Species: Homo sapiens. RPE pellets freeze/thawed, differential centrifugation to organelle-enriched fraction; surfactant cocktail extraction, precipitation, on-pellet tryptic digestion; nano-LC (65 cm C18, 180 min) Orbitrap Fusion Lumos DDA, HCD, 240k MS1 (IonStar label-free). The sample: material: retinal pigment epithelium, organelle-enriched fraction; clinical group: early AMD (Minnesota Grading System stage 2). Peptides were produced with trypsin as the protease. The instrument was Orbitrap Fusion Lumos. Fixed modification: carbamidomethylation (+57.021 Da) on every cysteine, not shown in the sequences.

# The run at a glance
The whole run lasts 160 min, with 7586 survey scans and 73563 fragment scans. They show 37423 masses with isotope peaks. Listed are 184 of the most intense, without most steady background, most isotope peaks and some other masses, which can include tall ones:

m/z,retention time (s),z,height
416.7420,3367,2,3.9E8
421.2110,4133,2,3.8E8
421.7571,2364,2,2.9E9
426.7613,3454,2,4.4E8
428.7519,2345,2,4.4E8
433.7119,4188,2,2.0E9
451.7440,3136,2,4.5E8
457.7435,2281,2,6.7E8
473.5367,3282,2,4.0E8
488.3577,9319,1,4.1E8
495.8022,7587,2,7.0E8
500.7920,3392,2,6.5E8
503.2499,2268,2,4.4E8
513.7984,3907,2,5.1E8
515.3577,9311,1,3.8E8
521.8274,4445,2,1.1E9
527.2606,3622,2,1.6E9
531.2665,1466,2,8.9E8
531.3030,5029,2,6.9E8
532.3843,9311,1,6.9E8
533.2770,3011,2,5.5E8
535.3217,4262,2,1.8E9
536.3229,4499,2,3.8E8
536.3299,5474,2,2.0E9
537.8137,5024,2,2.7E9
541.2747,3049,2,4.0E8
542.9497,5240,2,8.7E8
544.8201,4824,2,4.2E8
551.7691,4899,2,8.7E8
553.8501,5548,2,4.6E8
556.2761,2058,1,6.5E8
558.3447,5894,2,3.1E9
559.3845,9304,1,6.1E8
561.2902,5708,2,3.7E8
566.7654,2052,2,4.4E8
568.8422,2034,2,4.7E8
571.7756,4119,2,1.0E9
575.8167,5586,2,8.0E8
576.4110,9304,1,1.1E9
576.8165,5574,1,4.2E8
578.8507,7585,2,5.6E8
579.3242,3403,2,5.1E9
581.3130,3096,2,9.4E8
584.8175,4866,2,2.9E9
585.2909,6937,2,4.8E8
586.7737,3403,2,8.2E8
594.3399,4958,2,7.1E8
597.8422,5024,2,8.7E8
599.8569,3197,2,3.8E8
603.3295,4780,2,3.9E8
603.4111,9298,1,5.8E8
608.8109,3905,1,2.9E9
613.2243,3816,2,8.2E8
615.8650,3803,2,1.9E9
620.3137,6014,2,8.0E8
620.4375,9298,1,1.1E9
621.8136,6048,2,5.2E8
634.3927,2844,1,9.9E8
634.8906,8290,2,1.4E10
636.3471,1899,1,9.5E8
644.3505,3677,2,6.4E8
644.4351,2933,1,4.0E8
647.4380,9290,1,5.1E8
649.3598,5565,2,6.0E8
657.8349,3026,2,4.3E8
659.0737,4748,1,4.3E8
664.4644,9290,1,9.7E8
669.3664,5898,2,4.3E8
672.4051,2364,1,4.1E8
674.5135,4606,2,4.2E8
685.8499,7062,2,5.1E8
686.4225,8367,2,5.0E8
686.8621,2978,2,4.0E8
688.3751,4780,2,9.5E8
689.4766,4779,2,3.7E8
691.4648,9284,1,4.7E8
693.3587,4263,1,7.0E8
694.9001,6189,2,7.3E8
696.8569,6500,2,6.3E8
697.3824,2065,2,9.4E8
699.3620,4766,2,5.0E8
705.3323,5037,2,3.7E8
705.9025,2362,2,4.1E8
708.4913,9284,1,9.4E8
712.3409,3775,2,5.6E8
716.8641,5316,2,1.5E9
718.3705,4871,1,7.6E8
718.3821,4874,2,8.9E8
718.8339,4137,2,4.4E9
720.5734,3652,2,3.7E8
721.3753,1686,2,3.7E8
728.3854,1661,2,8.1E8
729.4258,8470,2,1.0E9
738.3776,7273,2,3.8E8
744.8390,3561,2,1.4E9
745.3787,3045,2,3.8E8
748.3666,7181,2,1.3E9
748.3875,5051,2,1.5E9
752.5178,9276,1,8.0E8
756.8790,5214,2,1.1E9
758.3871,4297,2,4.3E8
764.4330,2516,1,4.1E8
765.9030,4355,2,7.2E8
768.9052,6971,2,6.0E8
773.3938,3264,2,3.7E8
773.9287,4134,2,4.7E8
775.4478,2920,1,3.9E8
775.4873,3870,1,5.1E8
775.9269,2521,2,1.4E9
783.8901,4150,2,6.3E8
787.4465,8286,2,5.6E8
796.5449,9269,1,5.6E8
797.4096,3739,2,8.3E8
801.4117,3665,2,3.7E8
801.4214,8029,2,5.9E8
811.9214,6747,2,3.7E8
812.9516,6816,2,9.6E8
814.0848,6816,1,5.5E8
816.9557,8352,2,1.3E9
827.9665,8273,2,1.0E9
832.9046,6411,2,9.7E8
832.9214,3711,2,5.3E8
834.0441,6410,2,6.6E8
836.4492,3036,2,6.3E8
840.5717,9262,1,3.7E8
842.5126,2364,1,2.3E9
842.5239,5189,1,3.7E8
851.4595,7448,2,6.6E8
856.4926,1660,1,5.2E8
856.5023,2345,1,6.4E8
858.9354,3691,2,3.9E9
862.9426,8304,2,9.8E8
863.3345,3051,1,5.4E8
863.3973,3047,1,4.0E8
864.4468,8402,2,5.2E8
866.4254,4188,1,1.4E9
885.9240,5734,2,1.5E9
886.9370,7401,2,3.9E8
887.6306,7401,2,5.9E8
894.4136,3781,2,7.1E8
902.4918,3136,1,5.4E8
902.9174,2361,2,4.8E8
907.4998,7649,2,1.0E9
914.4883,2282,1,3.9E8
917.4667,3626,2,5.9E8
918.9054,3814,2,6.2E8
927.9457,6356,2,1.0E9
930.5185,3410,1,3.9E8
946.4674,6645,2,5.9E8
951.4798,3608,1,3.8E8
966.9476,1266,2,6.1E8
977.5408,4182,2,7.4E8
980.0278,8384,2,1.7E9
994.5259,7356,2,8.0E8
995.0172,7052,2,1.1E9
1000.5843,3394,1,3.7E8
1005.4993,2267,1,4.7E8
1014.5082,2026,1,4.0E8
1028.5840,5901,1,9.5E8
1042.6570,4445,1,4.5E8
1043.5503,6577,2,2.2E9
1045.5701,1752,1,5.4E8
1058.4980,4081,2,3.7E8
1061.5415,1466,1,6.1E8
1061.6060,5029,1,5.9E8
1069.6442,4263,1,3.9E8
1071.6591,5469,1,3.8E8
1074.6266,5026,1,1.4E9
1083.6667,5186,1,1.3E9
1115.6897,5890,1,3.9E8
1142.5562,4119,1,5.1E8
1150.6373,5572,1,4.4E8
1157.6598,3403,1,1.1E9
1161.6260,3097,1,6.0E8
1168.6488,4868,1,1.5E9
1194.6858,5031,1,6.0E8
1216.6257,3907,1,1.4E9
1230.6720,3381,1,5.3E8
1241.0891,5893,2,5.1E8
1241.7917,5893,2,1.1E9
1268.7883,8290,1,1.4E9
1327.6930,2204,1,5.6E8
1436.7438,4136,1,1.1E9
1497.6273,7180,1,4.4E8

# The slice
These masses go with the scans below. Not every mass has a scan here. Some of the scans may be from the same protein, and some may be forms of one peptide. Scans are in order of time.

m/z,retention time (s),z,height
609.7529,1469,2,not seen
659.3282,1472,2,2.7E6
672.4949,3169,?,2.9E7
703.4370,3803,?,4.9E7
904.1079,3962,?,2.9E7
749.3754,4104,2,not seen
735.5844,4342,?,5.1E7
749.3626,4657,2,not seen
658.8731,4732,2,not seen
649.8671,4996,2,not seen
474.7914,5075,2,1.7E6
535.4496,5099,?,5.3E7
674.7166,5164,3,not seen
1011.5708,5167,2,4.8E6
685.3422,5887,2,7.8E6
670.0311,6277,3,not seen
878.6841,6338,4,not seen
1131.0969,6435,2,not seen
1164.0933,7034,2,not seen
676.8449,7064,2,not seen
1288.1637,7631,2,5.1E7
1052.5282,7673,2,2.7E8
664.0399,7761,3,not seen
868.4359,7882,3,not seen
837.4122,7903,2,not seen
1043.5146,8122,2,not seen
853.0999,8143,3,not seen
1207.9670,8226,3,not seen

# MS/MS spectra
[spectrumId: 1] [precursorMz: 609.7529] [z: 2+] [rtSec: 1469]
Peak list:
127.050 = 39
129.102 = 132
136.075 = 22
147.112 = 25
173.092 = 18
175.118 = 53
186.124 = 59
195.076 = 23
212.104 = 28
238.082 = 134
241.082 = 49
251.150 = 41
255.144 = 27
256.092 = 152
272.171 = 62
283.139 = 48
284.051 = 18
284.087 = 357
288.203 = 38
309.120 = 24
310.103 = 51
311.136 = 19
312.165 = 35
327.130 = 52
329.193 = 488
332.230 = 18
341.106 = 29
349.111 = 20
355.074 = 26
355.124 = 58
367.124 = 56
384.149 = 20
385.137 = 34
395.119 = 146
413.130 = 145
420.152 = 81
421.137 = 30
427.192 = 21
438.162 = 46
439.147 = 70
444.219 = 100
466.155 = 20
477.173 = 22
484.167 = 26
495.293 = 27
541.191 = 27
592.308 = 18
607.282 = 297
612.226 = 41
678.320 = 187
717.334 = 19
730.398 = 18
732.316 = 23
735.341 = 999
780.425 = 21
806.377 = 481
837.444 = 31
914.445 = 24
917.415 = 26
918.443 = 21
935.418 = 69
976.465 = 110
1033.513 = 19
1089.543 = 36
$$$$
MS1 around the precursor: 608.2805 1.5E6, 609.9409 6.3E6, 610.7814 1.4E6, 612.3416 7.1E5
Proposed peptide: D[-18.0106]GEEAGAYDGPR (0.80); or DGE[-18.0106]EAGAYDGPR (0.05)
From: Protein disulfide-isomerase A3 (PDIA3, P30101)
Assigned peaks (best match): 127.050 (a2); 136.075 (Imm-Y); 175.118 (y1); 255.144 (y2-NH3); 256.092 (a3); 272.171 (y2); 284.087 (b3); 312.165 (y3-NH3); 329.193 (y3); 385.137 (a4); 395.119 (b4-H2O); 413.130 (b4); 427.192 (y4-NH3); 444.219 (y4); 466.155 (b5-H2O); 484.167 (b5); 541.191 (b6); 607.282 (y5); 612.226 (b7); 678.320 (y6); 717.334 (y7-H2O); 735.341 (y7); 806.377 (y8); 917.415 (y9-H2O); 935.418 (y9)

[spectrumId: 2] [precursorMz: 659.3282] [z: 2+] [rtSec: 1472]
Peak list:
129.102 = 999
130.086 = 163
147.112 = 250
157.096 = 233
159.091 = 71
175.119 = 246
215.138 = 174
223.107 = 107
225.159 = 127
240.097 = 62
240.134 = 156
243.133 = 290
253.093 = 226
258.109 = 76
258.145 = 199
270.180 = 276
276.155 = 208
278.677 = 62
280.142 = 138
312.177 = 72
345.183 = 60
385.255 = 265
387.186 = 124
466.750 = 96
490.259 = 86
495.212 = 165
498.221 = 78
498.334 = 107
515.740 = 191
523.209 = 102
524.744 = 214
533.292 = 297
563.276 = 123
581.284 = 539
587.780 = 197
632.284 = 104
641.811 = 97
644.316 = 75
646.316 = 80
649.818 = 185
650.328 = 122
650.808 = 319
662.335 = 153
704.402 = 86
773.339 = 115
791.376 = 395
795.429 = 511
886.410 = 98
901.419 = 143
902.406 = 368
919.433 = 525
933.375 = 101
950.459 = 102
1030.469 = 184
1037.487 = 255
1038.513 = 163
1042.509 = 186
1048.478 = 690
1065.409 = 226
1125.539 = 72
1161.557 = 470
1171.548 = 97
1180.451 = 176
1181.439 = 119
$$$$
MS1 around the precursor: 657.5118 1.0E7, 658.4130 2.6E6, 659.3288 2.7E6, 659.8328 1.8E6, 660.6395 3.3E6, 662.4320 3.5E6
Proposed peptide: GVLEQEEKEEK (0.99)
From: Calmegin (CLGN, O14967)
Assigned peaks: 129.102 (a2); 130.086 (y1-NH3); 147.112 (y1); 157.096 (b2); 215.138 (int(LE-CO)); 240.097 (int(EQ-H2O)); 243.133 (int(LE)); 258.109 (int(EQ)); 258.145 (y2-H2O); 270.180 (b3); 276.155 (y2); 387.186 (y3-H2O); 515.740 (y8-H2O^2); 524.744 (y8^2); 533.292 (y4); 581.284 (y9^2); 644.316 (y5-H2O); 650.328 (precursor-H2O^2); 650.808 (precursor-NH3^2); 662.335 (y5); 791.376 (y6); 901.419 (y7-H2O); 902.406 (y7-NH3); 919.433 (y7); 1030.469 (y8-H2O); 1042.509 (b9); 1048.478 (y8); 1161.557 (y9); 1171.548 (b10)

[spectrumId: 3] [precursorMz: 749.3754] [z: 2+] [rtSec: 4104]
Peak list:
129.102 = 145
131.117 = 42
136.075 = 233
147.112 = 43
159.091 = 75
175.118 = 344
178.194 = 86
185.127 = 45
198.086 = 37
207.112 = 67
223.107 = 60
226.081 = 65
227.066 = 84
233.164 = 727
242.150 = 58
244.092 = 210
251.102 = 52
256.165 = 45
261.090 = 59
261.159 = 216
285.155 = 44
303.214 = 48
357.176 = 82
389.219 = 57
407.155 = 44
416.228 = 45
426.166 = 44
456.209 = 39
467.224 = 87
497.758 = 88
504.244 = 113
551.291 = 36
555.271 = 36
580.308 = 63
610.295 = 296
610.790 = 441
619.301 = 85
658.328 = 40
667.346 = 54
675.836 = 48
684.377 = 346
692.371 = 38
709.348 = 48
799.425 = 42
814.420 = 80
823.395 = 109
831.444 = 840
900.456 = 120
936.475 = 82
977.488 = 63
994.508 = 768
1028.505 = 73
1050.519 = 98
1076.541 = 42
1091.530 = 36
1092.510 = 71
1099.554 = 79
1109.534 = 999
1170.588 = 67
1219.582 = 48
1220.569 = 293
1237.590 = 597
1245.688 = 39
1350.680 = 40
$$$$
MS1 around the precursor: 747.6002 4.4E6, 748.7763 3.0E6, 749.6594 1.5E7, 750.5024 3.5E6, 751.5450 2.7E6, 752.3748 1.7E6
Proposed peptide: FLQDYFD[-18.0106]GNLKR (0.85)
From: Protein disulfide-isomerase A3 (PDIA3, P30101)
Assigned peaks: 136.075 (Imm-Y); 175.118 (y1); 233.164 (a2); 242.150 (int(LQ)); 244.092 (int(QD)); 261.159 (b2); 285.155 (int(GNL)); 303.214 (y2); 357.176 (int(LQD)); 389.219 (b3); 407.155 (int(QDY)); 416.228 (y7^2); 426.166 (int(DYF)); 497.758 (y8^2); 504.244 (b4); 555.271 (y9^2); 610.295 (y10-H2O^2); 610.790 (y10-NH3^2); 619.301 (y10^2); 667.346 (y6-NH3); 675.836 (y11^2); 684.377 (y6); 814.420 (y7-NH3); 831.444 (y7); 977.488 (y8-NH3); 994.508 (y8); 1091.530 (y9-H2O); 1092.510 (y9-NH3); 1109.534 (y9); 1219.582 (y10-H2O); 1220.569 (y10-NH3); 1237.590 (y10); 1350.680 (y11)

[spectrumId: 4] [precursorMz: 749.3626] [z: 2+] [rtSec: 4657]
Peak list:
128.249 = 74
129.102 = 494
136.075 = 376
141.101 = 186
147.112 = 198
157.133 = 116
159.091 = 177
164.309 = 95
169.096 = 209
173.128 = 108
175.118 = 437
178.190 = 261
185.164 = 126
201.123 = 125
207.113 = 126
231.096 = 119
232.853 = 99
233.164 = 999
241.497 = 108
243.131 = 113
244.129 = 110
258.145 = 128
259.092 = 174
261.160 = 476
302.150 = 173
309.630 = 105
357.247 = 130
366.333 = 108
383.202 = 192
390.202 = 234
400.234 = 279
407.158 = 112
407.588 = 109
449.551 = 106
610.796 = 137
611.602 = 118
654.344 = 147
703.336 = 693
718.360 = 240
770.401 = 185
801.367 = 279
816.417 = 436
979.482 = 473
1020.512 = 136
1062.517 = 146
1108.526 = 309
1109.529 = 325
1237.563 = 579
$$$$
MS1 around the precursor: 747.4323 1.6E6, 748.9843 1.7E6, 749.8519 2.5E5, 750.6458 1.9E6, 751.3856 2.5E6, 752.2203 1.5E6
Proposed peptide: FLEEYLSS[+27.9949]TPQR (0.35); or FLEEYLS[+27.9949]STPQR (0.35); or FLEEYLSST[+27.9949]PQR (0.15)
From: Dolichyl-diphosphooligosaccharide--protein glycosyltransferase subunit DAD1 (DAD1, P61803)
Assigned peaks (best match): 136.075 (Imm-Y); 173.128 (int(LS-CO)); 175.118 (y1); 201.123 (int(LS)); 231.096 (int(EE-CO)); 233.164 (a2); 259.092 (int(EE)); 261.160 (b2); 383.202 (y3-NH3); 390.202 (b3); 400.234 (y3); 703.336 (y6); 816.417 (y7); 979.482 (y8); 1108.526 (y9); 1109.529 (y9+i); 1237.563 (y10)

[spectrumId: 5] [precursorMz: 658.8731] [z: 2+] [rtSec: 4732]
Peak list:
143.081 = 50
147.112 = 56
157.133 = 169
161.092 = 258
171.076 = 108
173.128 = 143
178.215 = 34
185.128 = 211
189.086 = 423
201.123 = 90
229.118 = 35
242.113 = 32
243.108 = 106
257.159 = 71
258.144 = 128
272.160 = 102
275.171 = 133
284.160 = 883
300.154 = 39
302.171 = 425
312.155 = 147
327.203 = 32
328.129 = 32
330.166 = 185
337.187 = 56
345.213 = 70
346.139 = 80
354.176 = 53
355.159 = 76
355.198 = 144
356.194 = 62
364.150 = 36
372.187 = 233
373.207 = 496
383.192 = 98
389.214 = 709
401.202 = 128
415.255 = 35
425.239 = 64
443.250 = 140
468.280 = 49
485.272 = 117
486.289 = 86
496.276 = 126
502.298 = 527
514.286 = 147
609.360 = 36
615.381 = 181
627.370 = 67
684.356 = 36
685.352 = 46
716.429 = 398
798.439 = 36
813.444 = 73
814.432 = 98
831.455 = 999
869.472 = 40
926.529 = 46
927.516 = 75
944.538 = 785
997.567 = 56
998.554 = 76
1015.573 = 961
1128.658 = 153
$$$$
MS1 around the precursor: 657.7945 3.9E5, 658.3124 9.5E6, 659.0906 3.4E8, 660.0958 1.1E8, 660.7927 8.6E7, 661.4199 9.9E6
Proposed peptide: TSIAIDTIINQK (0.99)
From: ATP synthase F(1) complex subunit alpha, mitochondrial (ATP5F1A, P25705)
Assigned peaks: 147.112 (y1); 157.133 (int(IA-CO)); 161.092 (a2); 171.076 (b2-H2O); 173.128 (int(SI-CO)); 185.128 (int(IA)); 189.086 (b2); 201.123 (int(SI)); 229.118 (int(ID)); 243.108 (int(NQ)); 257.159 (y2-H2O); 258.144 (y2-NH3); 272.160 (int(SIA)); 275.171 (y2); 284.160 (b3-H2O); 300.154 (int(AID)); 302.171 (b3); 312.155 (int(IDT-H2O)); 330.166 (int(IDT)); 345.213 (a4); 355.198 (b4-H2O); 356.194 (int(INQ)); 372.187 (y3-NH3); 373.207 (b4); 389.214 (y3); 401.202 (int(AIDT)); 443.250 (int(IDTI)); 468.280 (b5-H2O); 485.272 (y4-NH3); 486.289 (b5); 502.298 (y4); 615.381 (y5); 684.356 (b7-H2O); 716.429 (y6); 813.444 (y7-H2O); 814.432 (y7-NH3); 831.455 (y7); 926.529 (y8-H2O); 927.516 (y8-NH3); 944.538 (y8); 997.567 (y9-H2O); 998.554 (y9-NH3); 1015.573 (y9); 1128.658 (y10)

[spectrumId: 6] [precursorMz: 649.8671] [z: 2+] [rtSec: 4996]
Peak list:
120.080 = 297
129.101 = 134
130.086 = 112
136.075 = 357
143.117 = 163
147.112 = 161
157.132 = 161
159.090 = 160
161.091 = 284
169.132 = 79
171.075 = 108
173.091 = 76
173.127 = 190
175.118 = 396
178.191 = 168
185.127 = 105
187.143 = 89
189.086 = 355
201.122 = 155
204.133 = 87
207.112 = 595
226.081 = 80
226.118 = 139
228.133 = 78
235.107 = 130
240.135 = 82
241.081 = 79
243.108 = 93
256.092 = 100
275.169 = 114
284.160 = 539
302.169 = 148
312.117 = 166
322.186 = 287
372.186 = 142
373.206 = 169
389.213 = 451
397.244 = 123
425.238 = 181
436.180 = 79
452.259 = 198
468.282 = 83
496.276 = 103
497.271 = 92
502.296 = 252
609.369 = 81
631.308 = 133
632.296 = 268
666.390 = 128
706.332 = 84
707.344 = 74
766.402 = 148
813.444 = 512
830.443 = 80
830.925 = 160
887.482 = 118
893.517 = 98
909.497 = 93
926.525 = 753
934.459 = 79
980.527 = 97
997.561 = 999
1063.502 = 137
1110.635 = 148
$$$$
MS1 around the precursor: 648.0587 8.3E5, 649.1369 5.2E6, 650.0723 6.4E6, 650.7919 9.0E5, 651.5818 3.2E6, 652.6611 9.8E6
Compared with scan 5, the neutral mass is about 18.01 Da lighter. Recurring here: that scan's b2, b3, b4, y1, y2, y3 and y4. Moved by the same mass: scan 5's y7 to 813.444, y8 to 926.525, y9 to 997.561, y10 to 1110.635.
Proposed peptide: TSIAID[-18.0106]TIINQK (0.65); or TSIAIDT[-18.0106]IINQK (0.25)
From: ATP synthase F(1) complex subunit alpha, mitochondrial (ATP5F1A, P25705)
Assigned peaks (best match): 129.101 (y1-H2O); 130.086 (y1-NH3); 147.112 (y1); 157.132 (int(IA-CO)); 161.091 (a2); 171.075 (b2-H2O); 173.127 (int(SI-CO)); 185.127 (int(IA)); 189.086 (b2); 201.122 (int(SI)); 228.133 (int(IN)); 243.108 (int(NQ)); 275.169 (y2); 284.160 (b3-H2O); 302.169 (b3); 372.186 (y3-NH3); 373.206 (b4); 389.213 (y3); 425.238 (int(ID[-18.0106]TI)); 468.282 (b5-H2O); 502.296 (y4); 813.444 (y7); 909.497 (y8-NH3); 926.525 (y8); 980.527 (y9-NH3); 997.561 (y9); 1110.635 (y10)

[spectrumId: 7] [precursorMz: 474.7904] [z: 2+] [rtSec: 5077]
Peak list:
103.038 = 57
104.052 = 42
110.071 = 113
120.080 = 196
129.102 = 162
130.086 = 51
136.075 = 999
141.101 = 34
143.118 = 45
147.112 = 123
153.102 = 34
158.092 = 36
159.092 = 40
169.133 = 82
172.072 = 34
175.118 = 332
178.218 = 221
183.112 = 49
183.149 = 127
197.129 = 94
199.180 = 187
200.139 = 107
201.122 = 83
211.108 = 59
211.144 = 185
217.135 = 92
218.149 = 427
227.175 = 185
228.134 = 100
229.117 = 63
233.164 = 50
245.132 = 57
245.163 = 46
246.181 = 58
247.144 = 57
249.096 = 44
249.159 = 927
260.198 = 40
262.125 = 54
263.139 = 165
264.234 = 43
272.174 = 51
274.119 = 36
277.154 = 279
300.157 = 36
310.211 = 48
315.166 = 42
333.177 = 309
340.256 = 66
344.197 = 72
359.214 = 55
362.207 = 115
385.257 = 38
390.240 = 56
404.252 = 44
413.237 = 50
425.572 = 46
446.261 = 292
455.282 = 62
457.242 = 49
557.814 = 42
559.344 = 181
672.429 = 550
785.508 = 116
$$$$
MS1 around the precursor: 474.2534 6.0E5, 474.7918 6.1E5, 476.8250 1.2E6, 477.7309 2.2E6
Proposed peptide: LYLIGELK (0.98)
From: HEAT repeat-containing protein 4 (HEATR4, Q86WZ0)
Assigned peaks: 129.102 (y1-H2O); 130.086 (y1-NH3); 136.075 (Imm-Y); 147.112 (y1); 199.180 (int(LI-CO)); 227.175 (int(LI)); 249.159 (a2); 260.198 (y2); 277.154 (b2); 300.157 (int(IGE)); 390.240 (b3); 413.237 (int(LIGE)); 446.261 (y4); 559.344 (y5); 672.429 (y6)

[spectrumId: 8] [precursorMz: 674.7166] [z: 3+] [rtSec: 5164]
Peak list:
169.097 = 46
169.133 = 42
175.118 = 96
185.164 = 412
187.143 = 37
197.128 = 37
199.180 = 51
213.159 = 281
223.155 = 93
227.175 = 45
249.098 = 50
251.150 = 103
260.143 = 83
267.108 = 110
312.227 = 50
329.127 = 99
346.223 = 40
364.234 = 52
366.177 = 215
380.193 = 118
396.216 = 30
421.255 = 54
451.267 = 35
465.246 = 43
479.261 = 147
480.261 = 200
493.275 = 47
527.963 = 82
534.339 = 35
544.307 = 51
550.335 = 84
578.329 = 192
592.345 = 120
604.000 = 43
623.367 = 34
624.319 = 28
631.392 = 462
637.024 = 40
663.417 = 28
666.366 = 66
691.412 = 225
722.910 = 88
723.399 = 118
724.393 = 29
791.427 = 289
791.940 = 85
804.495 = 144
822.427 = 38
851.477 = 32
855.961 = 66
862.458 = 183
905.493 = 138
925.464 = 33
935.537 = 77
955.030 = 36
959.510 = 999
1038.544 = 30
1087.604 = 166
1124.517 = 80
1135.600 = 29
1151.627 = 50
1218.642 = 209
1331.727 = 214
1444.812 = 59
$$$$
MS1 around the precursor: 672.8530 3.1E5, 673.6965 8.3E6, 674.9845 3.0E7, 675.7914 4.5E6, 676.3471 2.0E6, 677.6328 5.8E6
Proposed peptide: IVVEHIIMKPACPLFVR (0.99)
From: Transmembrane protein 33 (TMEM33, P57088)
Assigned peaks: 169.097 (int(PA)); 175.118 (y1); 185.164 (a2); 199.180 (int(II-CO)); 213.159 (b2); 223.155 (int(HI-CO)); 227.175 (int(II)); 249.098 (int(EH-H2O)); 251.150 (int(HI)); 260.143 (int(MK)); 267.108 (int(EH)); 312.227 (b3); 329.127 (int(PAC)); 364.234 (int(HII)); 366.177 (int(VEH)); 380.193 (int(EHI)); 396.216 (y6^2); 421.255 (y3); 465.246 (int(VVEH)); 479.261 (int(VEHI)); 480.261 (y8^2); 493.275 (int(EHII)); 534.339 (y4); 544.307 (y9^2); 550.335 (a5); 578.329 (b5); 604.000 (y15^3); 631.392 (y5); 637.024 (y16^3); 663.417 (a6); 666.366 (y11^2); 691.412 (b6); 722.910 (y12^2); 791.427 (y6); 804.495 (b7); 855.961 (y14^2); 862.458 (y7); 905.493 (y15^2); 935.537 (b8); 955.030 (y16^2); 959.510 (y8); 1087.604 (y9); 1218.642 (y10); 1331.727 (y11); 1444.812 (y12)

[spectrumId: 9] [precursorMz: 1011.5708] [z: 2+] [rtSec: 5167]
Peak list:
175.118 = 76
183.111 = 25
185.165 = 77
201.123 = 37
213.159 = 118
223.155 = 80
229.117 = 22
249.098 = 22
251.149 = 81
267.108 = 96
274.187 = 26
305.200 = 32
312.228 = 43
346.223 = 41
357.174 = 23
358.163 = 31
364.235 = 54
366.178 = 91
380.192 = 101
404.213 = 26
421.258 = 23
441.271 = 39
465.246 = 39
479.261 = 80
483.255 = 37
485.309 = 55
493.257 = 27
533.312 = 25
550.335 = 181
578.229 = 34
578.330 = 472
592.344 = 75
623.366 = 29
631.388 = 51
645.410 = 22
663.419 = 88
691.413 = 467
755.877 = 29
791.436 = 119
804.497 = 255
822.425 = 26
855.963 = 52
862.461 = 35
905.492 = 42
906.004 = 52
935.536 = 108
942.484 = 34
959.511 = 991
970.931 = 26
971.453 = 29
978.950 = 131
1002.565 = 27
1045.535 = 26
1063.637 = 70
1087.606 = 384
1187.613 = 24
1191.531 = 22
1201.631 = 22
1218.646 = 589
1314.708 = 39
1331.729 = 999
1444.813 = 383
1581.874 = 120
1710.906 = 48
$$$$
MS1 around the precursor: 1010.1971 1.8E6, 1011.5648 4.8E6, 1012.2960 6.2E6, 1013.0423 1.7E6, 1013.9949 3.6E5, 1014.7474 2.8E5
The same neutral mass as scan 8, at another charge and at about the same time. Shared peaks include that scan's y7, y8, y9, y10, y11, y12, y14^2 and y15^2.
Proposed peptide: IVVEHIIMKPACPLFVR (0.99)
From: Transmembrane protein 33 (TMEM33, P57088)
Assigned peaks: 175.118 (y1); 185.165 (a2); 201.123 (int(VE-CO)); 213.159 (b2); 223.155 (int(HI-CO)); 229.117 (int(VE)); 249.098 (int(EH-H2O)); 251.149 (int(HI)); 267.108 (int(EH)); 274.187 (y2); 312.228 (b3); 364.235 (int(HII)); 366.178 (int(VEH)); 380.192 (int(EHI)); 421.258 (y3); 441.271 (b4); 465.246 (int(VVEH)); 479.261 (int(VEHI)); 550.335 (a5); 578.330 (b5); 631.388 (y5); 663.419 (a6); 691.413 (b6); 804.497 (b7); 855.963 (y14^2); 862.461 (y7); 905.492 (y15^2); 935.536 (b8); 942.484 (y8-NH3); 959.511 (y8); 1002.565 (precursor-H2O^2); 1063.637 (b9); 1087.606 (y9); 1201.631 (y10-NH3); 1218.646 (y10); 1314.708 (y11-NH3); 1331.729 (y11); 1444.813 (y12); 1581.874 (y13); 1710.906 (y14)

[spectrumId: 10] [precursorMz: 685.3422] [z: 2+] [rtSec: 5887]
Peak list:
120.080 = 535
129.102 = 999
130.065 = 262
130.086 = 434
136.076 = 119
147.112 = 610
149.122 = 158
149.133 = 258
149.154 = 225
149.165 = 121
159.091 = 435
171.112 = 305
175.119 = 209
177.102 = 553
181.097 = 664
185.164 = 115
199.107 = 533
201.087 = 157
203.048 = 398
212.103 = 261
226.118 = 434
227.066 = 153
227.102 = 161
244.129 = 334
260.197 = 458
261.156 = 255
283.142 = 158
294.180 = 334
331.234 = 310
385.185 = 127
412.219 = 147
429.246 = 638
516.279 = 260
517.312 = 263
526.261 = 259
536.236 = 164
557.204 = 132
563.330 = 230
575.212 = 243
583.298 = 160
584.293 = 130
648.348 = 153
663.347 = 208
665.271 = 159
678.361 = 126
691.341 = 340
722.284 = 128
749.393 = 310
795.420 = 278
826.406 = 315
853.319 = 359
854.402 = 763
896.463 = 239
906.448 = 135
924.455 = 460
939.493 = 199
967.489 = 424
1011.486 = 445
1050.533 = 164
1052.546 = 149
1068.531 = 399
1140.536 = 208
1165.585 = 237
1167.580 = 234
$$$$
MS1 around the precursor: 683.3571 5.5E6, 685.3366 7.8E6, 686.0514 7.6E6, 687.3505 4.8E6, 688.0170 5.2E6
Proposed peptide: GFPTIYFS[+27.9949]PANK (0.85)
From: Protein disulfide-isomerase A3 (PDIA3, P30101)
Assigned peaks: 120.080 (Imm-F); 129.102 (y1-H2O); 130.086 (y1-NH3); 136.076 (Imm-Y); 147.112 (y1); 177.102 (a2); 244.129 (y2-NH3); 261.156 (y2); 283.142 (int(PAN)); 385.185 (b4-H2O); 412.219 (y4-NH3); 429.246 (y4); 516.279 (b5); 526.261 (y5-H2O); 583.298 (y10^2); 691.341 (y6); 826.406 (b7); 854.402 (y7); 967.489 (y8); 1050.533 (y9-H2O); 1068.531 (y9); 1165.585 (y10)

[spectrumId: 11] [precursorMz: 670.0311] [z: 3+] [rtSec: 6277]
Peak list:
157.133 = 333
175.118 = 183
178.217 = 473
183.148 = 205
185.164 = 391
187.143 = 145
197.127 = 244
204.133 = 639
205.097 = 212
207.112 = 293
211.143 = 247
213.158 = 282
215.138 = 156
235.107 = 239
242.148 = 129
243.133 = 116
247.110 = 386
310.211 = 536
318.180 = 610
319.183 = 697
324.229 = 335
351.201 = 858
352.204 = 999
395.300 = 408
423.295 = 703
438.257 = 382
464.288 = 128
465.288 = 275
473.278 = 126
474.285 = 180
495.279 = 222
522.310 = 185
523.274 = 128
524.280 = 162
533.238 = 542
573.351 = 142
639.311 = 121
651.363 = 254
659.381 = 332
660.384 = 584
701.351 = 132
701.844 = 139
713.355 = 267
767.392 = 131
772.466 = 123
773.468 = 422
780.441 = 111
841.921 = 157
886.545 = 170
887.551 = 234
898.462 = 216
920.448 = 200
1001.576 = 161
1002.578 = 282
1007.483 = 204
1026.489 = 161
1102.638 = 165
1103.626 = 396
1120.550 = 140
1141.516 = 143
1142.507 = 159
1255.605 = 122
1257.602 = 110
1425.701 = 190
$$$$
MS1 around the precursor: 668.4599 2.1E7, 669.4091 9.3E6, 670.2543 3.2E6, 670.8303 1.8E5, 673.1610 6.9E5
Proposed peptide: LVIGSLPAHLSPHMFGGFK (0.90)
From: E3 ubiquitin-protein ligase ZNRF2 (ZNRF2, Q8NHG8)
Assigned peaks: 185.164 (a2); 213.158 (b2); 351.201 (y3); 713.355 (y13^2); 841.921 (y16^2); 898.462 (y17^2); 920.448 (y8); 1007.483 (y9); 1120.550 (y10); 1257.602 (y11); 1425.701 (y13)

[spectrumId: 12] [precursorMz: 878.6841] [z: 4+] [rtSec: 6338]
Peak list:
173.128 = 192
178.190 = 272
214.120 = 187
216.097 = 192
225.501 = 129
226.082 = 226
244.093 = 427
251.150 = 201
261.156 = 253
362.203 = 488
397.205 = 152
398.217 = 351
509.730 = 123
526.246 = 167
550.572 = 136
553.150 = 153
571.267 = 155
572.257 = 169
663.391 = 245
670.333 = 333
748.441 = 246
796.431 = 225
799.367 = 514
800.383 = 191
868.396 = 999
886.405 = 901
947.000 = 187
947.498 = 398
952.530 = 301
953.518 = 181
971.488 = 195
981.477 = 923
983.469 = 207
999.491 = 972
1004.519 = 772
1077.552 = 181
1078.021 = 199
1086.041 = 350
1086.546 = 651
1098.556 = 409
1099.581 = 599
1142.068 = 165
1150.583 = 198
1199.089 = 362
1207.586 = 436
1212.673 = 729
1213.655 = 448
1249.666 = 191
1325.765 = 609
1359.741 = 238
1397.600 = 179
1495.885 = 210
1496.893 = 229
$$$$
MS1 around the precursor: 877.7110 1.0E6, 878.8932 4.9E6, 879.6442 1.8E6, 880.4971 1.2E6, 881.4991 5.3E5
Proposed peptide: FAHTNVESLVNEYDD[-18.0106]NGEGIILFRPSHLTNK (0.75); or FAHTNVESLVNEYDDNGE[-18.0106]GIILFRPSHLTNK (0.05); or FAHTNVESLVNEYD[-18.0106]DNGEGIILFRPSHLTNK (0.05)
From: Protein disulfide-isomerase A3 (PDIA3, P30101)
Assigned peaks (best match): 214.120 (int(NV)); 216.097 (int(TN)); 226.082 (int(NE-H2O)); 244.093 (int(NE)); 251.150 (int(HL)); 261.156 (y2); 362.203 (y3); 571.267 (b5); 663.391 (y11^2); 670.333 (b6); 748.441 (y13^2); 796.431 (y7); 799.367 (b7); 868.396 (b8-H2O); 886.405 (b8); 947.000 (y17^2); 947.498 (y17^2+i); 952.530 (y8); 971.488 (a9); 981.477 (b9-H2O); 999.491 (b9); 1004.519 (y18^2); 1077.552 (y19-NH3^2); 1086.041 (y19^2); 1086.546 (y19^2+i); 1098.556 (b10); 1099.581 (y9); 1142.068 (y20-NH3^2); 1150.583 (y20^2); 1199.089 (y21-NH3^2); 1207.586 (y21^2); 1212.673 (y10); 1325.765 (y11); 1495.885 (y13); 1496.893 (y13+i)

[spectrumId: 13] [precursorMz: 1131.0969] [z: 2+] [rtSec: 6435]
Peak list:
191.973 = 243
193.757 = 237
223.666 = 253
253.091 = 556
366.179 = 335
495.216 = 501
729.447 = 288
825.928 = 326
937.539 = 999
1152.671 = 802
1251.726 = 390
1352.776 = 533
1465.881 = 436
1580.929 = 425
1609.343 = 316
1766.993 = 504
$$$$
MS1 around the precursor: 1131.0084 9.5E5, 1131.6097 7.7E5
Proposed peptide: DHLEWDLTVSKPLNVELPR (0.99)
From: Protein-serine O-palmitoleoyltransferase porcupine (PORCN, Q9H237)
Assigned peaks: 253.091 (b2); 366.179 (b3); 495.216 (b4); 937.539 (y8); 1152.671 (y10); 1251.726 (y11); 1352.776 (y12); 1465.881 (y13); 1580.929 (y14); 1766.993 (y15)

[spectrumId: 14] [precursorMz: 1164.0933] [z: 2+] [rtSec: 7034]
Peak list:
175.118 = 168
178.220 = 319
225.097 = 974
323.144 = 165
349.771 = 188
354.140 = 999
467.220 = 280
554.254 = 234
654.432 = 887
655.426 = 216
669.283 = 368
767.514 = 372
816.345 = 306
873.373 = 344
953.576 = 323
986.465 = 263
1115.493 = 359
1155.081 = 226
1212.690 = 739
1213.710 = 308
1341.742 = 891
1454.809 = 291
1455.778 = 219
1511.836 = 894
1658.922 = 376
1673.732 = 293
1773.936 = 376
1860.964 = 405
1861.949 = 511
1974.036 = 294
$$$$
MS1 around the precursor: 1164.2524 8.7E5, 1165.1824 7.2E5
Proposed peptide: SHELSDFGLESTAGEIPVVAIR (0.99)
From: Protein disulfide-isomerase A3 (PDIA3, P30101)
Assigned peaks: 175.118 (y1); 225.097 (b2); 354.140 (b3); 467.220 (b4); 554.254 (b5); 654.432 (y6); 669.283 (b6); 767.514 (y7); 816.345 (b7); 873.373 (b8); 953.576 (y9); 986.465 (b9); 1115.493 (b10); 1155.081 (precursor-H2O^2); 1212.690 (y12); 1341.742 (y13); 1454.809 (y14); 1511.836 (y15); 1658.922 (y16); 1673.732 (b16); 1773.936 (y17); 1860.964 (y18); 1974.036 (y19)

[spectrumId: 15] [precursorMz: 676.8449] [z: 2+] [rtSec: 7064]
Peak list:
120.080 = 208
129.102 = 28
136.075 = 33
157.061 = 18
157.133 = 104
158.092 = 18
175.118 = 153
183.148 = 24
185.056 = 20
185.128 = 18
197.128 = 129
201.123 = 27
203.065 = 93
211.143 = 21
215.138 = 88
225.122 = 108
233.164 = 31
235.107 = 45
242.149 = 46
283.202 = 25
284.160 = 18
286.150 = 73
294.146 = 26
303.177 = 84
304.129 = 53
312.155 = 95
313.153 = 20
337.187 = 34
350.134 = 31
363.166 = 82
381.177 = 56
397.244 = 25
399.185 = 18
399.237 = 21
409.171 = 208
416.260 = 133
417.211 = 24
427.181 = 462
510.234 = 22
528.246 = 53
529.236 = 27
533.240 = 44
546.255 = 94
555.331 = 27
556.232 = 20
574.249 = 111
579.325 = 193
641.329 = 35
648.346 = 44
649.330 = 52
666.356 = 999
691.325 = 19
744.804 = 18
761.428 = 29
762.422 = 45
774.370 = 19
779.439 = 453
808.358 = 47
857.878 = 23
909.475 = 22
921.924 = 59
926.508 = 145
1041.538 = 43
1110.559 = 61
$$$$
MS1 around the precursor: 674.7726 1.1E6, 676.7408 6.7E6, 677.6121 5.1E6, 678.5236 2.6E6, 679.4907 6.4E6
Proposed peptide: ELS[-18.0106]DFISYLQR (0.80); or E[-18.0106]LSDFISYLQR (0.10)
From: Protein disulfide-isomerase A3 (PDIA3, P30101)
Assigned peaks (best match): 120.080 (Imm-F); 136.075 (Imm-Y); 157.061 (int(S[-18.0106]D-CO)); 158.092 (y1-NH3); 175.118 (y1); 185.056 (int(S[-18.0106]D)); 201.123 (int(IS)); 215.138 (a2); 225.122 (b2-H2O); 242.149 (int(LQ)); 284.160 (a3); 286.150 (y2-NH3); 294.146 (b3-H2O); 303.177 (y2); 312.155 (b3); 399.185 (a4); 399.237 (y3-NH3); 409.171 (b4-H2O); 416.260 (y3); 427.181 (b4); 546.255 (a5); 574.249 (b5); 579.325 (y4); 648.346 (y5-H2O); 649.330 (y5-NH3); 666.356 (y5); 761.428 (y6-H2O); 774.370 (b7); 779.439 (y6); 909.475 (y7-NH3); 926.508 (y7); 1041.538 (y8); 1110.559 (y9)

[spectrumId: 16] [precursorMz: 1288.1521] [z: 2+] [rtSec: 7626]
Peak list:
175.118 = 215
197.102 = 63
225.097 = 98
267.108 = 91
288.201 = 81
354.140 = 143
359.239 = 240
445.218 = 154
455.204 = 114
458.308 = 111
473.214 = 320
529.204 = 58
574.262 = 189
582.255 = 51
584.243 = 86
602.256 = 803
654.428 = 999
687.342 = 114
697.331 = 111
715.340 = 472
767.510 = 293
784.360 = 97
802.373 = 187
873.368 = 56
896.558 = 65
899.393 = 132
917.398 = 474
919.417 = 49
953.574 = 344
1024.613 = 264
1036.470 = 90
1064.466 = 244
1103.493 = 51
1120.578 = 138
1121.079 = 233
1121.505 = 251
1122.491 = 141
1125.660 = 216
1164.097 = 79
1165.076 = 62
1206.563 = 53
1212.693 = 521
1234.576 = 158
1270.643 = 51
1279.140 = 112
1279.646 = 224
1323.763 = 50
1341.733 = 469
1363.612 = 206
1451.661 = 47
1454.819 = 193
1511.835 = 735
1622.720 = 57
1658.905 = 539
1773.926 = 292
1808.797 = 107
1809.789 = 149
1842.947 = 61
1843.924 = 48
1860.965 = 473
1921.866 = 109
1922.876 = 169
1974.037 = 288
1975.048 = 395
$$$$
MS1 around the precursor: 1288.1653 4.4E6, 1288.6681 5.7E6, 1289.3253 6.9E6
Against scan 14, this peptide measures about 248.12 Da heavier. Shared peaks include scan 14's y12, y13, y14, y15, y16, y17, y18 and y19. Moved by the same mass: scan 14's b2 to 473.214 (b4 here), b3 to 602.256 (b5 here), b4 to 715.340 (b6 here), b5 to 802.373 (b7 here), b6 to 917.398 (b8 here).
Proposed peptide: TFSHELSDFGLESTAGEIPVVAIR (0.99)
From: Protein disulfide-isomerase A3 (PDIA3, P30101)
Assigned peaks: 175.118 (y1); 197.102 (int(SH-CO)); 225.097 (int(SH)); 267.108 (int(HE)); 288.201 (y2); 354.140 (int(SHE)); 359.239 (y3); 445.218 (a4); 455.204 (b4-H2O); 458.308 (y4); 473.214 (b4); 574.262 (a5); 584.243 (b5-H2O); 602.256 (b5); 654.428 (y6); 687.342 (a6); 697.331 (b6-H2O); 715.340 (b6); 767.510 (y7); 784.360 (b7-H2O); 802.373 (b7); 896.558 (y8); 899.393 (b8-H2O); 917.398 (b8); 953.574 (y9); 1024.613 (y10); 1036.470 (a9); 1064.466 (b9); 1120.578 (y21^2); 1121.079 (y21^2+i); 1125.660 (y11); 1164.097 (y22^2); 1212.693 (y12); 1234.576 (b11); 1279.140 (precursor-H2O^2); 1279.646 (precursor-NH3^2); 1341.733 (y13); 1363.612 (b12); 1454.819 (y14); 1511.835 (y15); 1622.720 (b15); 1658.905 (y16); 1773.926 (y17); 1808.797 (b17); 1809.789 (b17+i); 1842.947 (y18-H2O); 1843.924 (y18-NH3); 1860.965 (y18); 1921.866 (b18); 1922.876 (b18+i); 1974.037 (y19); 1975.048 (y19+i)

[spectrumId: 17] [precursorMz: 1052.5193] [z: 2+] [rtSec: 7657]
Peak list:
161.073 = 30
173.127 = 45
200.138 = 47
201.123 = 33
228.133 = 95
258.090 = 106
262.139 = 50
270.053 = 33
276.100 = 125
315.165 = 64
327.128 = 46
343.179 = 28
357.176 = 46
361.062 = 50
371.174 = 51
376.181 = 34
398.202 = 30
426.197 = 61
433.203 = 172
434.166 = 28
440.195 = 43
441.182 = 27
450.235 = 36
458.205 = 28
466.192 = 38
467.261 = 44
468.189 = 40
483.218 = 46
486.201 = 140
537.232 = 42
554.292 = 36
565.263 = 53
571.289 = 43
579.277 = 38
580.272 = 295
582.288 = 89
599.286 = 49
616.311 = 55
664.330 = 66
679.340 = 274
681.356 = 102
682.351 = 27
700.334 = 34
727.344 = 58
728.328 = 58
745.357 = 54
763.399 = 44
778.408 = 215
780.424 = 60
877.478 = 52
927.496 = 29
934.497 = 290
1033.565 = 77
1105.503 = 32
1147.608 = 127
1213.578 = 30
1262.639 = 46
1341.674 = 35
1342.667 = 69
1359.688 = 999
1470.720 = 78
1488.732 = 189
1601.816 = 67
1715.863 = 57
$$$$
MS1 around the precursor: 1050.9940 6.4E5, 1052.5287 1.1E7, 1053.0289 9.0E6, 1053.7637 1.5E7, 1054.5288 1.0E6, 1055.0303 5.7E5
Proposed peptide: GMSLNLEPDNVGVVVFGNDK (0.99)
From: ATP synthase F(1) complex subunit alpha, mitochondrial (ATP5F1A, P25705)
Assigned peaks: 161.073 (a2); 173.127 (int(SL-CO)); 200.138 (int(LN-CO)); 201.123 (int(SL)); 228.133 (int(LN)); 258.090 (b3-H2O); 262.139 (y2); 276.100 (b3); 315.165 (int(SLN)); 327.128 (int(PDN)); 357.176 (int(NLE)); 371.174 (b4-H2O); 376.181 (y3); 426.197 (int(PDNV)); 433.203 (y4); 434.166 (int(FGND)); 483.218 (int(PDNVG)); 486.201 (b5-NH3); 580.272 (y5); 582.288 (int(PDNVGV)); 599.286 (b6-NH3); 616.311 (b6); 679.340 (y6); 727.344 (b7-H2O); 728.328 (b7-NH3); 745.357 (b7); 778.408 (y7); 877.478 (y8); 934.497 (y9); 1033.565 (y10); 1147.608 (y11); 1262.639 (y12); 1341.674 (y13-H2O); 1342.667 (y13-NH3); 1359.688 (y13); 1470.720 (y14-H2O); 1488.732 (y14); 1601.816 (y15); 1715.863 (y16)

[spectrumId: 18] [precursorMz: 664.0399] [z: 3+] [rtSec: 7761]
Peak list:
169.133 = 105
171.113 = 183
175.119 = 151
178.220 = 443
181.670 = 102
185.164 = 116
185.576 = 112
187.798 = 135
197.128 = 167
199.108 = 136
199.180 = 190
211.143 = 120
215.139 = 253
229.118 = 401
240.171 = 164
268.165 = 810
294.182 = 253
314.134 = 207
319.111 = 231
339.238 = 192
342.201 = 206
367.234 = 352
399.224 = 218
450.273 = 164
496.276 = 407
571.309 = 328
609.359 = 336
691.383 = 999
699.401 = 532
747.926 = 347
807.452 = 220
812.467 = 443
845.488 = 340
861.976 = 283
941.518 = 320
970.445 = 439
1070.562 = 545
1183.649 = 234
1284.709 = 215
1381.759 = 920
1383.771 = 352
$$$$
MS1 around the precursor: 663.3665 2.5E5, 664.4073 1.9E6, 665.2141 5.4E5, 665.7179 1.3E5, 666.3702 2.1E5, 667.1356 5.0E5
Proposed peptide: PGIVELPTLEELKVD[-18.0106]EVK (0.75); or PGIVELPTLEELKVDE[-18.0106]VK (0.05)
From: NADH dehydrogenase [ubiquinone] 1 alpha subcomplex subunit 8 (NDUFA8, P51970)
Assigned peaks (best match): 171.113 (int(GI)); 197.128 (int(TL-H2O)); 199.108 (int(PT)); 211.143 (int(LP)); 215.139 (int(TL)); 229.118 (int(VE)); 240.171 (a3); 268.165 (b3); 339.238 (a4); 342.201 (int(IVE)); 367.234 (b4); 399.224 (int(GIVE)); 496.276 (b5); 571.309 (y5); 609.359 (b6); 691.383 (y12^2); 699.401 (y6); 747.926 (y13^2); 807.452 (b8); 861.976 (y15^2); 941.518 (y8); 1070.562 (y9); 1183.649 (y10); 1284.709 (y11); 1381.759 (y12)

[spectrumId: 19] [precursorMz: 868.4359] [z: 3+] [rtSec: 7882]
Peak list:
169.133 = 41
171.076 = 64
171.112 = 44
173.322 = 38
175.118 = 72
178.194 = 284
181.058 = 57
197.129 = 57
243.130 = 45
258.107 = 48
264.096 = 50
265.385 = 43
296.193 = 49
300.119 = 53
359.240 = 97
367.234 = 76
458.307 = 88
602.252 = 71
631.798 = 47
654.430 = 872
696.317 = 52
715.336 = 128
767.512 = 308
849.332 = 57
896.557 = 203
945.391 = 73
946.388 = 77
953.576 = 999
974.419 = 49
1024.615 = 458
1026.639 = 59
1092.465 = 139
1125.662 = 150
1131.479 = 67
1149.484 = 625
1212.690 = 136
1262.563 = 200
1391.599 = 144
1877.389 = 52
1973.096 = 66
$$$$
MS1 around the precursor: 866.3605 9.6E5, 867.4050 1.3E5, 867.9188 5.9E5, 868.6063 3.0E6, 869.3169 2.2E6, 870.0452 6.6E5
Compared with scan 16, this peptide measures about 28.00 Da heavier. Shared peaks include scan 16's y4, y6, y7, y8, y9, y10, y11 and y12. Shifted by that mass: scan 16's b8 to 945.391, b9 to 1092.465, b11 to 1262.563, b12 to 1391.599.
Proposed peptide: TFSHELS[+27.9949]DFGLESTAGEIPVVAIR (0.85)
From: Protein disulfide-isomerase A3 (PDIA3, P30101)
Assigned peaks: 169.133 (int(PV-CO)); 171.112 (int(GL)); 175.118 (y1); 197.129 (int(PV)); 258.107 (int(AGE)); 359.240 (y3); 367.234 (int(PVVA)); 458.307 (y4); 602.252 (b5); 654.430 (y6); 696.317 (b12^2); 715.336 (b6); 767.512 (y7); 896.557 (y8); 945.391 (b8); 946.388 (b8+i); 953.576 (y9); 1024.615 (y10); 1092.465 (b9); 1125.662 (y11); 1131.479 (b10-H2O); 1149.484 (b10); 1212.690 (y12); 1262.563 (b11); 1391.599 (b12)

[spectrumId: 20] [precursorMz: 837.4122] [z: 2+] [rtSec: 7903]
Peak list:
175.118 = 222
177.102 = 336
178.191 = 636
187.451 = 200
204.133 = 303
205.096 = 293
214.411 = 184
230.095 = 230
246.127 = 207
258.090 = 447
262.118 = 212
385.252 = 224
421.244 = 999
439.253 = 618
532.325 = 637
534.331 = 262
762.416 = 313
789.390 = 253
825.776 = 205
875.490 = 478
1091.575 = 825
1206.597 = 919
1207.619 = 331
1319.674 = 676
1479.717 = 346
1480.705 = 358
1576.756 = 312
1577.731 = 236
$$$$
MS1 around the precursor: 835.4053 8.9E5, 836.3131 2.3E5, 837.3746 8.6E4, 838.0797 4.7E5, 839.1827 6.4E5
Proposed peptide: PPCLDSELTEFPLR (0.99)
From: SPARC (SPARC, P09486)
Assigned peaks: 175.118 (y1); 177.102 (b2-H2O); 230.095 (int(PC-CO)); 258.090 (int(PC)); 385.252 (y3); 532.325 (y4); 762.416 (y6); 875.490 (y7); 1091.575 (y9); 1206.597 (y10); 1319.674 (y11); 1479.717 (y12); 1576.756 (y13)

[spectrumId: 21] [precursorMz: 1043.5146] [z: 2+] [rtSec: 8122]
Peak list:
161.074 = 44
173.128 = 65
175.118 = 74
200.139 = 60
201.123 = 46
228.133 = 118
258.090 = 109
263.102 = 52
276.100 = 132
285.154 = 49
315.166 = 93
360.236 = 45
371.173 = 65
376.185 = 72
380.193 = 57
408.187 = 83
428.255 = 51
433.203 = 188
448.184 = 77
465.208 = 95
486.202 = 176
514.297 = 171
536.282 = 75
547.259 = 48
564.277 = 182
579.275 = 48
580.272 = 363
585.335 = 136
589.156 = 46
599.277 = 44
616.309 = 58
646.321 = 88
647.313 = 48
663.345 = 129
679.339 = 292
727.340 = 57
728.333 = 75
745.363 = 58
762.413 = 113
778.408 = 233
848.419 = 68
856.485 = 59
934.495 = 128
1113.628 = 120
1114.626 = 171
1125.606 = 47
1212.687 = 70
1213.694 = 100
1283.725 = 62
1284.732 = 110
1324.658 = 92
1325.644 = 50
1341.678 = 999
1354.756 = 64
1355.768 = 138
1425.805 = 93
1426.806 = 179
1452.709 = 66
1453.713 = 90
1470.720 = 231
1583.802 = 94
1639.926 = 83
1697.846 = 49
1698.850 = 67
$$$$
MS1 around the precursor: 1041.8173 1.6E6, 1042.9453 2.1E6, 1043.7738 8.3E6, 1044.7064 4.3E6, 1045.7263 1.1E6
Relative to scan 17, this peptide measures about 18.01 Da lighter. Recurring here: scan 17's b3, b6, y3, y4, y5, y6, y7 and y9. Shifted by that mass: that scan's y13 to 1341.678, y14 to 1470.720, y15 to 1583.802, y16 to 1697.846.
Proposed peptide: GMSLNLEPD[-18.0106]NVGVVVFGNDK (0.85)
From: ATP synthase F(1) complex subunit alpha, mitochondrial (ATP5F1A, P25705)
Assigned peaks: 161.074 (a2); 173.128 (int(SL-CO)); 200.139 (int(LN-CO)); 201.123 (int(SL)); 228.133 (int(LN)); 258.090 (b3-H2O); 276.100 (b3); 315.166 (int(SLN)); 371.173 (b4-H2O); 376.185 (y3); 408.187 (int(PD[-18.0106]NV)); 433.203 (y4); 465.208 (int(PD[-18.0106]NVG)); 486.202 (b5-NH3); 564.277 (int(PD[-18.0106]NVGV)); 580.272 (y5); 616.309 (b6); 679.339 (y6); 727.340 (b7-H2O); 728.333 (b7-NH3); 778.408 (y7); 934.495 (y9); 1324.658 (y13-NH3); 1341.678 (y13); 1452.709 (y14-H2O); 1453.713 (y14-H2O+i); 1470.720 (y14); 1583.802 (y15); 1697.846 (y16); 1698.850 (y16+i)

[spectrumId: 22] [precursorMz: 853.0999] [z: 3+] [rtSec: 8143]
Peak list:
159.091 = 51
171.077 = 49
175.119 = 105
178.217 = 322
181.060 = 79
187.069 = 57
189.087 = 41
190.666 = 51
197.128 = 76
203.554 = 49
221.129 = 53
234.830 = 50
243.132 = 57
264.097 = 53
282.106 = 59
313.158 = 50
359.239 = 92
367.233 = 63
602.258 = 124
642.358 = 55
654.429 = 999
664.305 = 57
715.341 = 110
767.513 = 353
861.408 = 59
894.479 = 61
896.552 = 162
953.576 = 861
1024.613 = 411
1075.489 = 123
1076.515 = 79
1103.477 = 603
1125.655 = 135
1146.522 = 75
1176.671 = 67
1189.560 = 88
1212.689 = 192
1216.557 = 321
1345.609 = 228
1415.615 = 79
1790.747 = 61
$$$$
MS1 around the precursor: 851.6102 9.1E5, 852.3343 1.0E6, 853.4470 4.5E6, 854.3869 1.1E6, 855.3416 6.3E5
Relative to scan 16, the neutral mass is about 18.01 Da lighter. The peaks in common include scan 16's y3, y6, y7, y8, y9, y10, y11 and y12. Shifted by that mass: scan 16's b11 to 1216.557, b12 to 1345.609.
Proposed peptide: TFSHELSD[-18.0106]FGLESTAGEIPVVAIR (0.70); or TFSHELS[-18.0106]DFGLESTAGEIPVVAIR (0.20)
From: Protein disulfide-isomerase A3 (PDIA3, P30101)
Assigned peaks (best match): 171.077 (int(ST-H2O)); 175.119 (y1); 187.069 (int(GE)); 189.087 (int(ST)); 197.128 (int(PV)); 221.129 (a2); 243.132 (int(EL)); 359.239 (y3); 367.233 (int(PVVA)); 602.258 (b5); 654.429 (y6); 664.305 (b12-H2O^2); 715.341 (b6); 767.513 (y7); 896.552 (y8); 953.576 (y9); 1024.613 (y10); 1075.489 (a10); 1103.477 (b10); 1125.655 (y11); 1212.689 (y12); 1216.557 (b11); 1345.609 (b12)

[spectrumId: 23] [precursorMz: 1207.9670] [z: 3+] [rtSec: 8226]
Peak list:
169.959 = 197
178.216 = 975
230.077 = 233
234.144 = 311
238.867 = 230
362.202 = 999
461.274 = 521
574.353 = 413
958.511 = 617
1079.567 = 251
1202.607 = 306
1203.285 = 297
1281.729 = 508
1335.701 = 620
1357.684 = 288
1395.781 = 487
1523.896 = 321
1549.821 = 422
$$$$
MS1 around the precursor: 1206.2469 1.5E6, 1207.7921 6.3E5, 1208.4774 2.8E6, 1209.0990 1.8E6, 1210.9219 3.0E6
Proposed peptide: DGGAQLLFRPLLNKYEQETLENQNLYLVGASK (0.90)
From: Anoctamin-10 (ANO10, Q9NW15)
Assigned peaks: 230.077 (b3); 234.144 (y2); 362.202 (y4); 461.274 (y5); 574.353 (y6); 958.511 (b9); 1281.729 (b12); 1335.701 (y12); 1395.781 (b13); 1523.896 (b14); 1549.821 (y14)

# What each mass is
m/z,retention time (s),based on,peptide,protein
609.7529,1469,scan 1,D[-18.0106]GEEAGAYDGPR (site uncertain),PDIA3
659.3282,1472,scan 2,GVLEQEEKEEK,CLGN
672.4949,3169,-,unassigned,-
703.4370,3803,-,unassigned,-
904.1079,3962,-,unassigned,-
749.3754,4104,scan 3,FLQDYFD[-18.0106]GNLKR,PDIA3
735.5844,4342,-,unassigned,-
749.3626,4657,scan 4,FLEEYLSS[+27.9949]TPQR (site uncertain),DAD1
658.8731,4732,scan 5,TSIAIDTIINQK,ATP5F1A
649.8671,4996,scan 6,TSIAID[-18.0106]TIINQK (site uncertain),ATP5F1A
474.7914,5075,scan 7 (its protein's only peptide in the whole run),LYLIGELK,HEATR4 (rests on one peptide)
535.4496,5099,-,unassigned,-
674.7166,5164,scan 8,IVVEHIIMKPACPLFVR,TMEM33
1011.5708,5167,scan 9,IVVEHIIMKPACPLFVR,TMEM33
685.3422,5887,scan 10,GFPTIYFS[+27.9949]PANK,PDIA3
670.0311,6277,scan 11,LVIGSLPAHLSPHMFGGFK,ZNRF2
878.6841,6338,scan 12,FAHTNVESLVNEYDD[-18.0106]NGEGIILFRPSHLTNK (site uncertain),PDIA3
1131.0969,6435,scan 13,DHLEWDLTVSKPLNVELPR,PORCN
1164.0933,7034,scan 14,SHELSDFGLESTAGEIPVVAIR,PDIA3
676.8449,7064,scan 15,ELS[-18.0106]DFISYLQR (site uncertain),PDIA3
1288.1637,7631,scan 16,TFSHELSDFGLESTAGEIPVVAIR,PDIA3
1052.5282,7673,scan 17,GMSLNLEPDNVGVVVFGNDK,ATP5F1A
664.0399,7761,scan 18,PGIVELPTLEELKVD[-18.0106]EVK (site uncertain),NDUFA8
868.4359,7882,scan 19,TFSHELS[+27.9949]DFGLESTAGEIPVVAIR,PDIA3
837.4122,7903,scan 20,PPCLDSELTEFPLR,SPARC
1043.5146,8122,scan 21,GMSLNLEPD[-18.0106]NVGVVVFGNDK,ATP5F1A
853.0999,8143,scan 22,TFSHELSD[-18.0106]FGLESTAGEIPVVAIR (site uncertain),PDIA3
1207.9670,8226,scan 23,DGGAQLLFRPLLNKYEQETLENQNLYLVGASK,ANO10

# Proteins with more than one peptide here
- Scans 1, 3, 10, 12, 14, 15, 16, 19 and 22: 7 peptides of Protein disulfide-isomerase A3 (PDIA3, P30101). These scans cover residues 108-119, 184-214, 306-329, 352-363, 449-460 and 472-482 of its 505 residues.
- Scans 5, 6, 17 and 21: 2 peptides of ATP synthase F(1) complex subunit alpha, mitochondrial (ATP5F1A, P25705). These scans cover residues 104-123 and 219-230 of its 553 residues.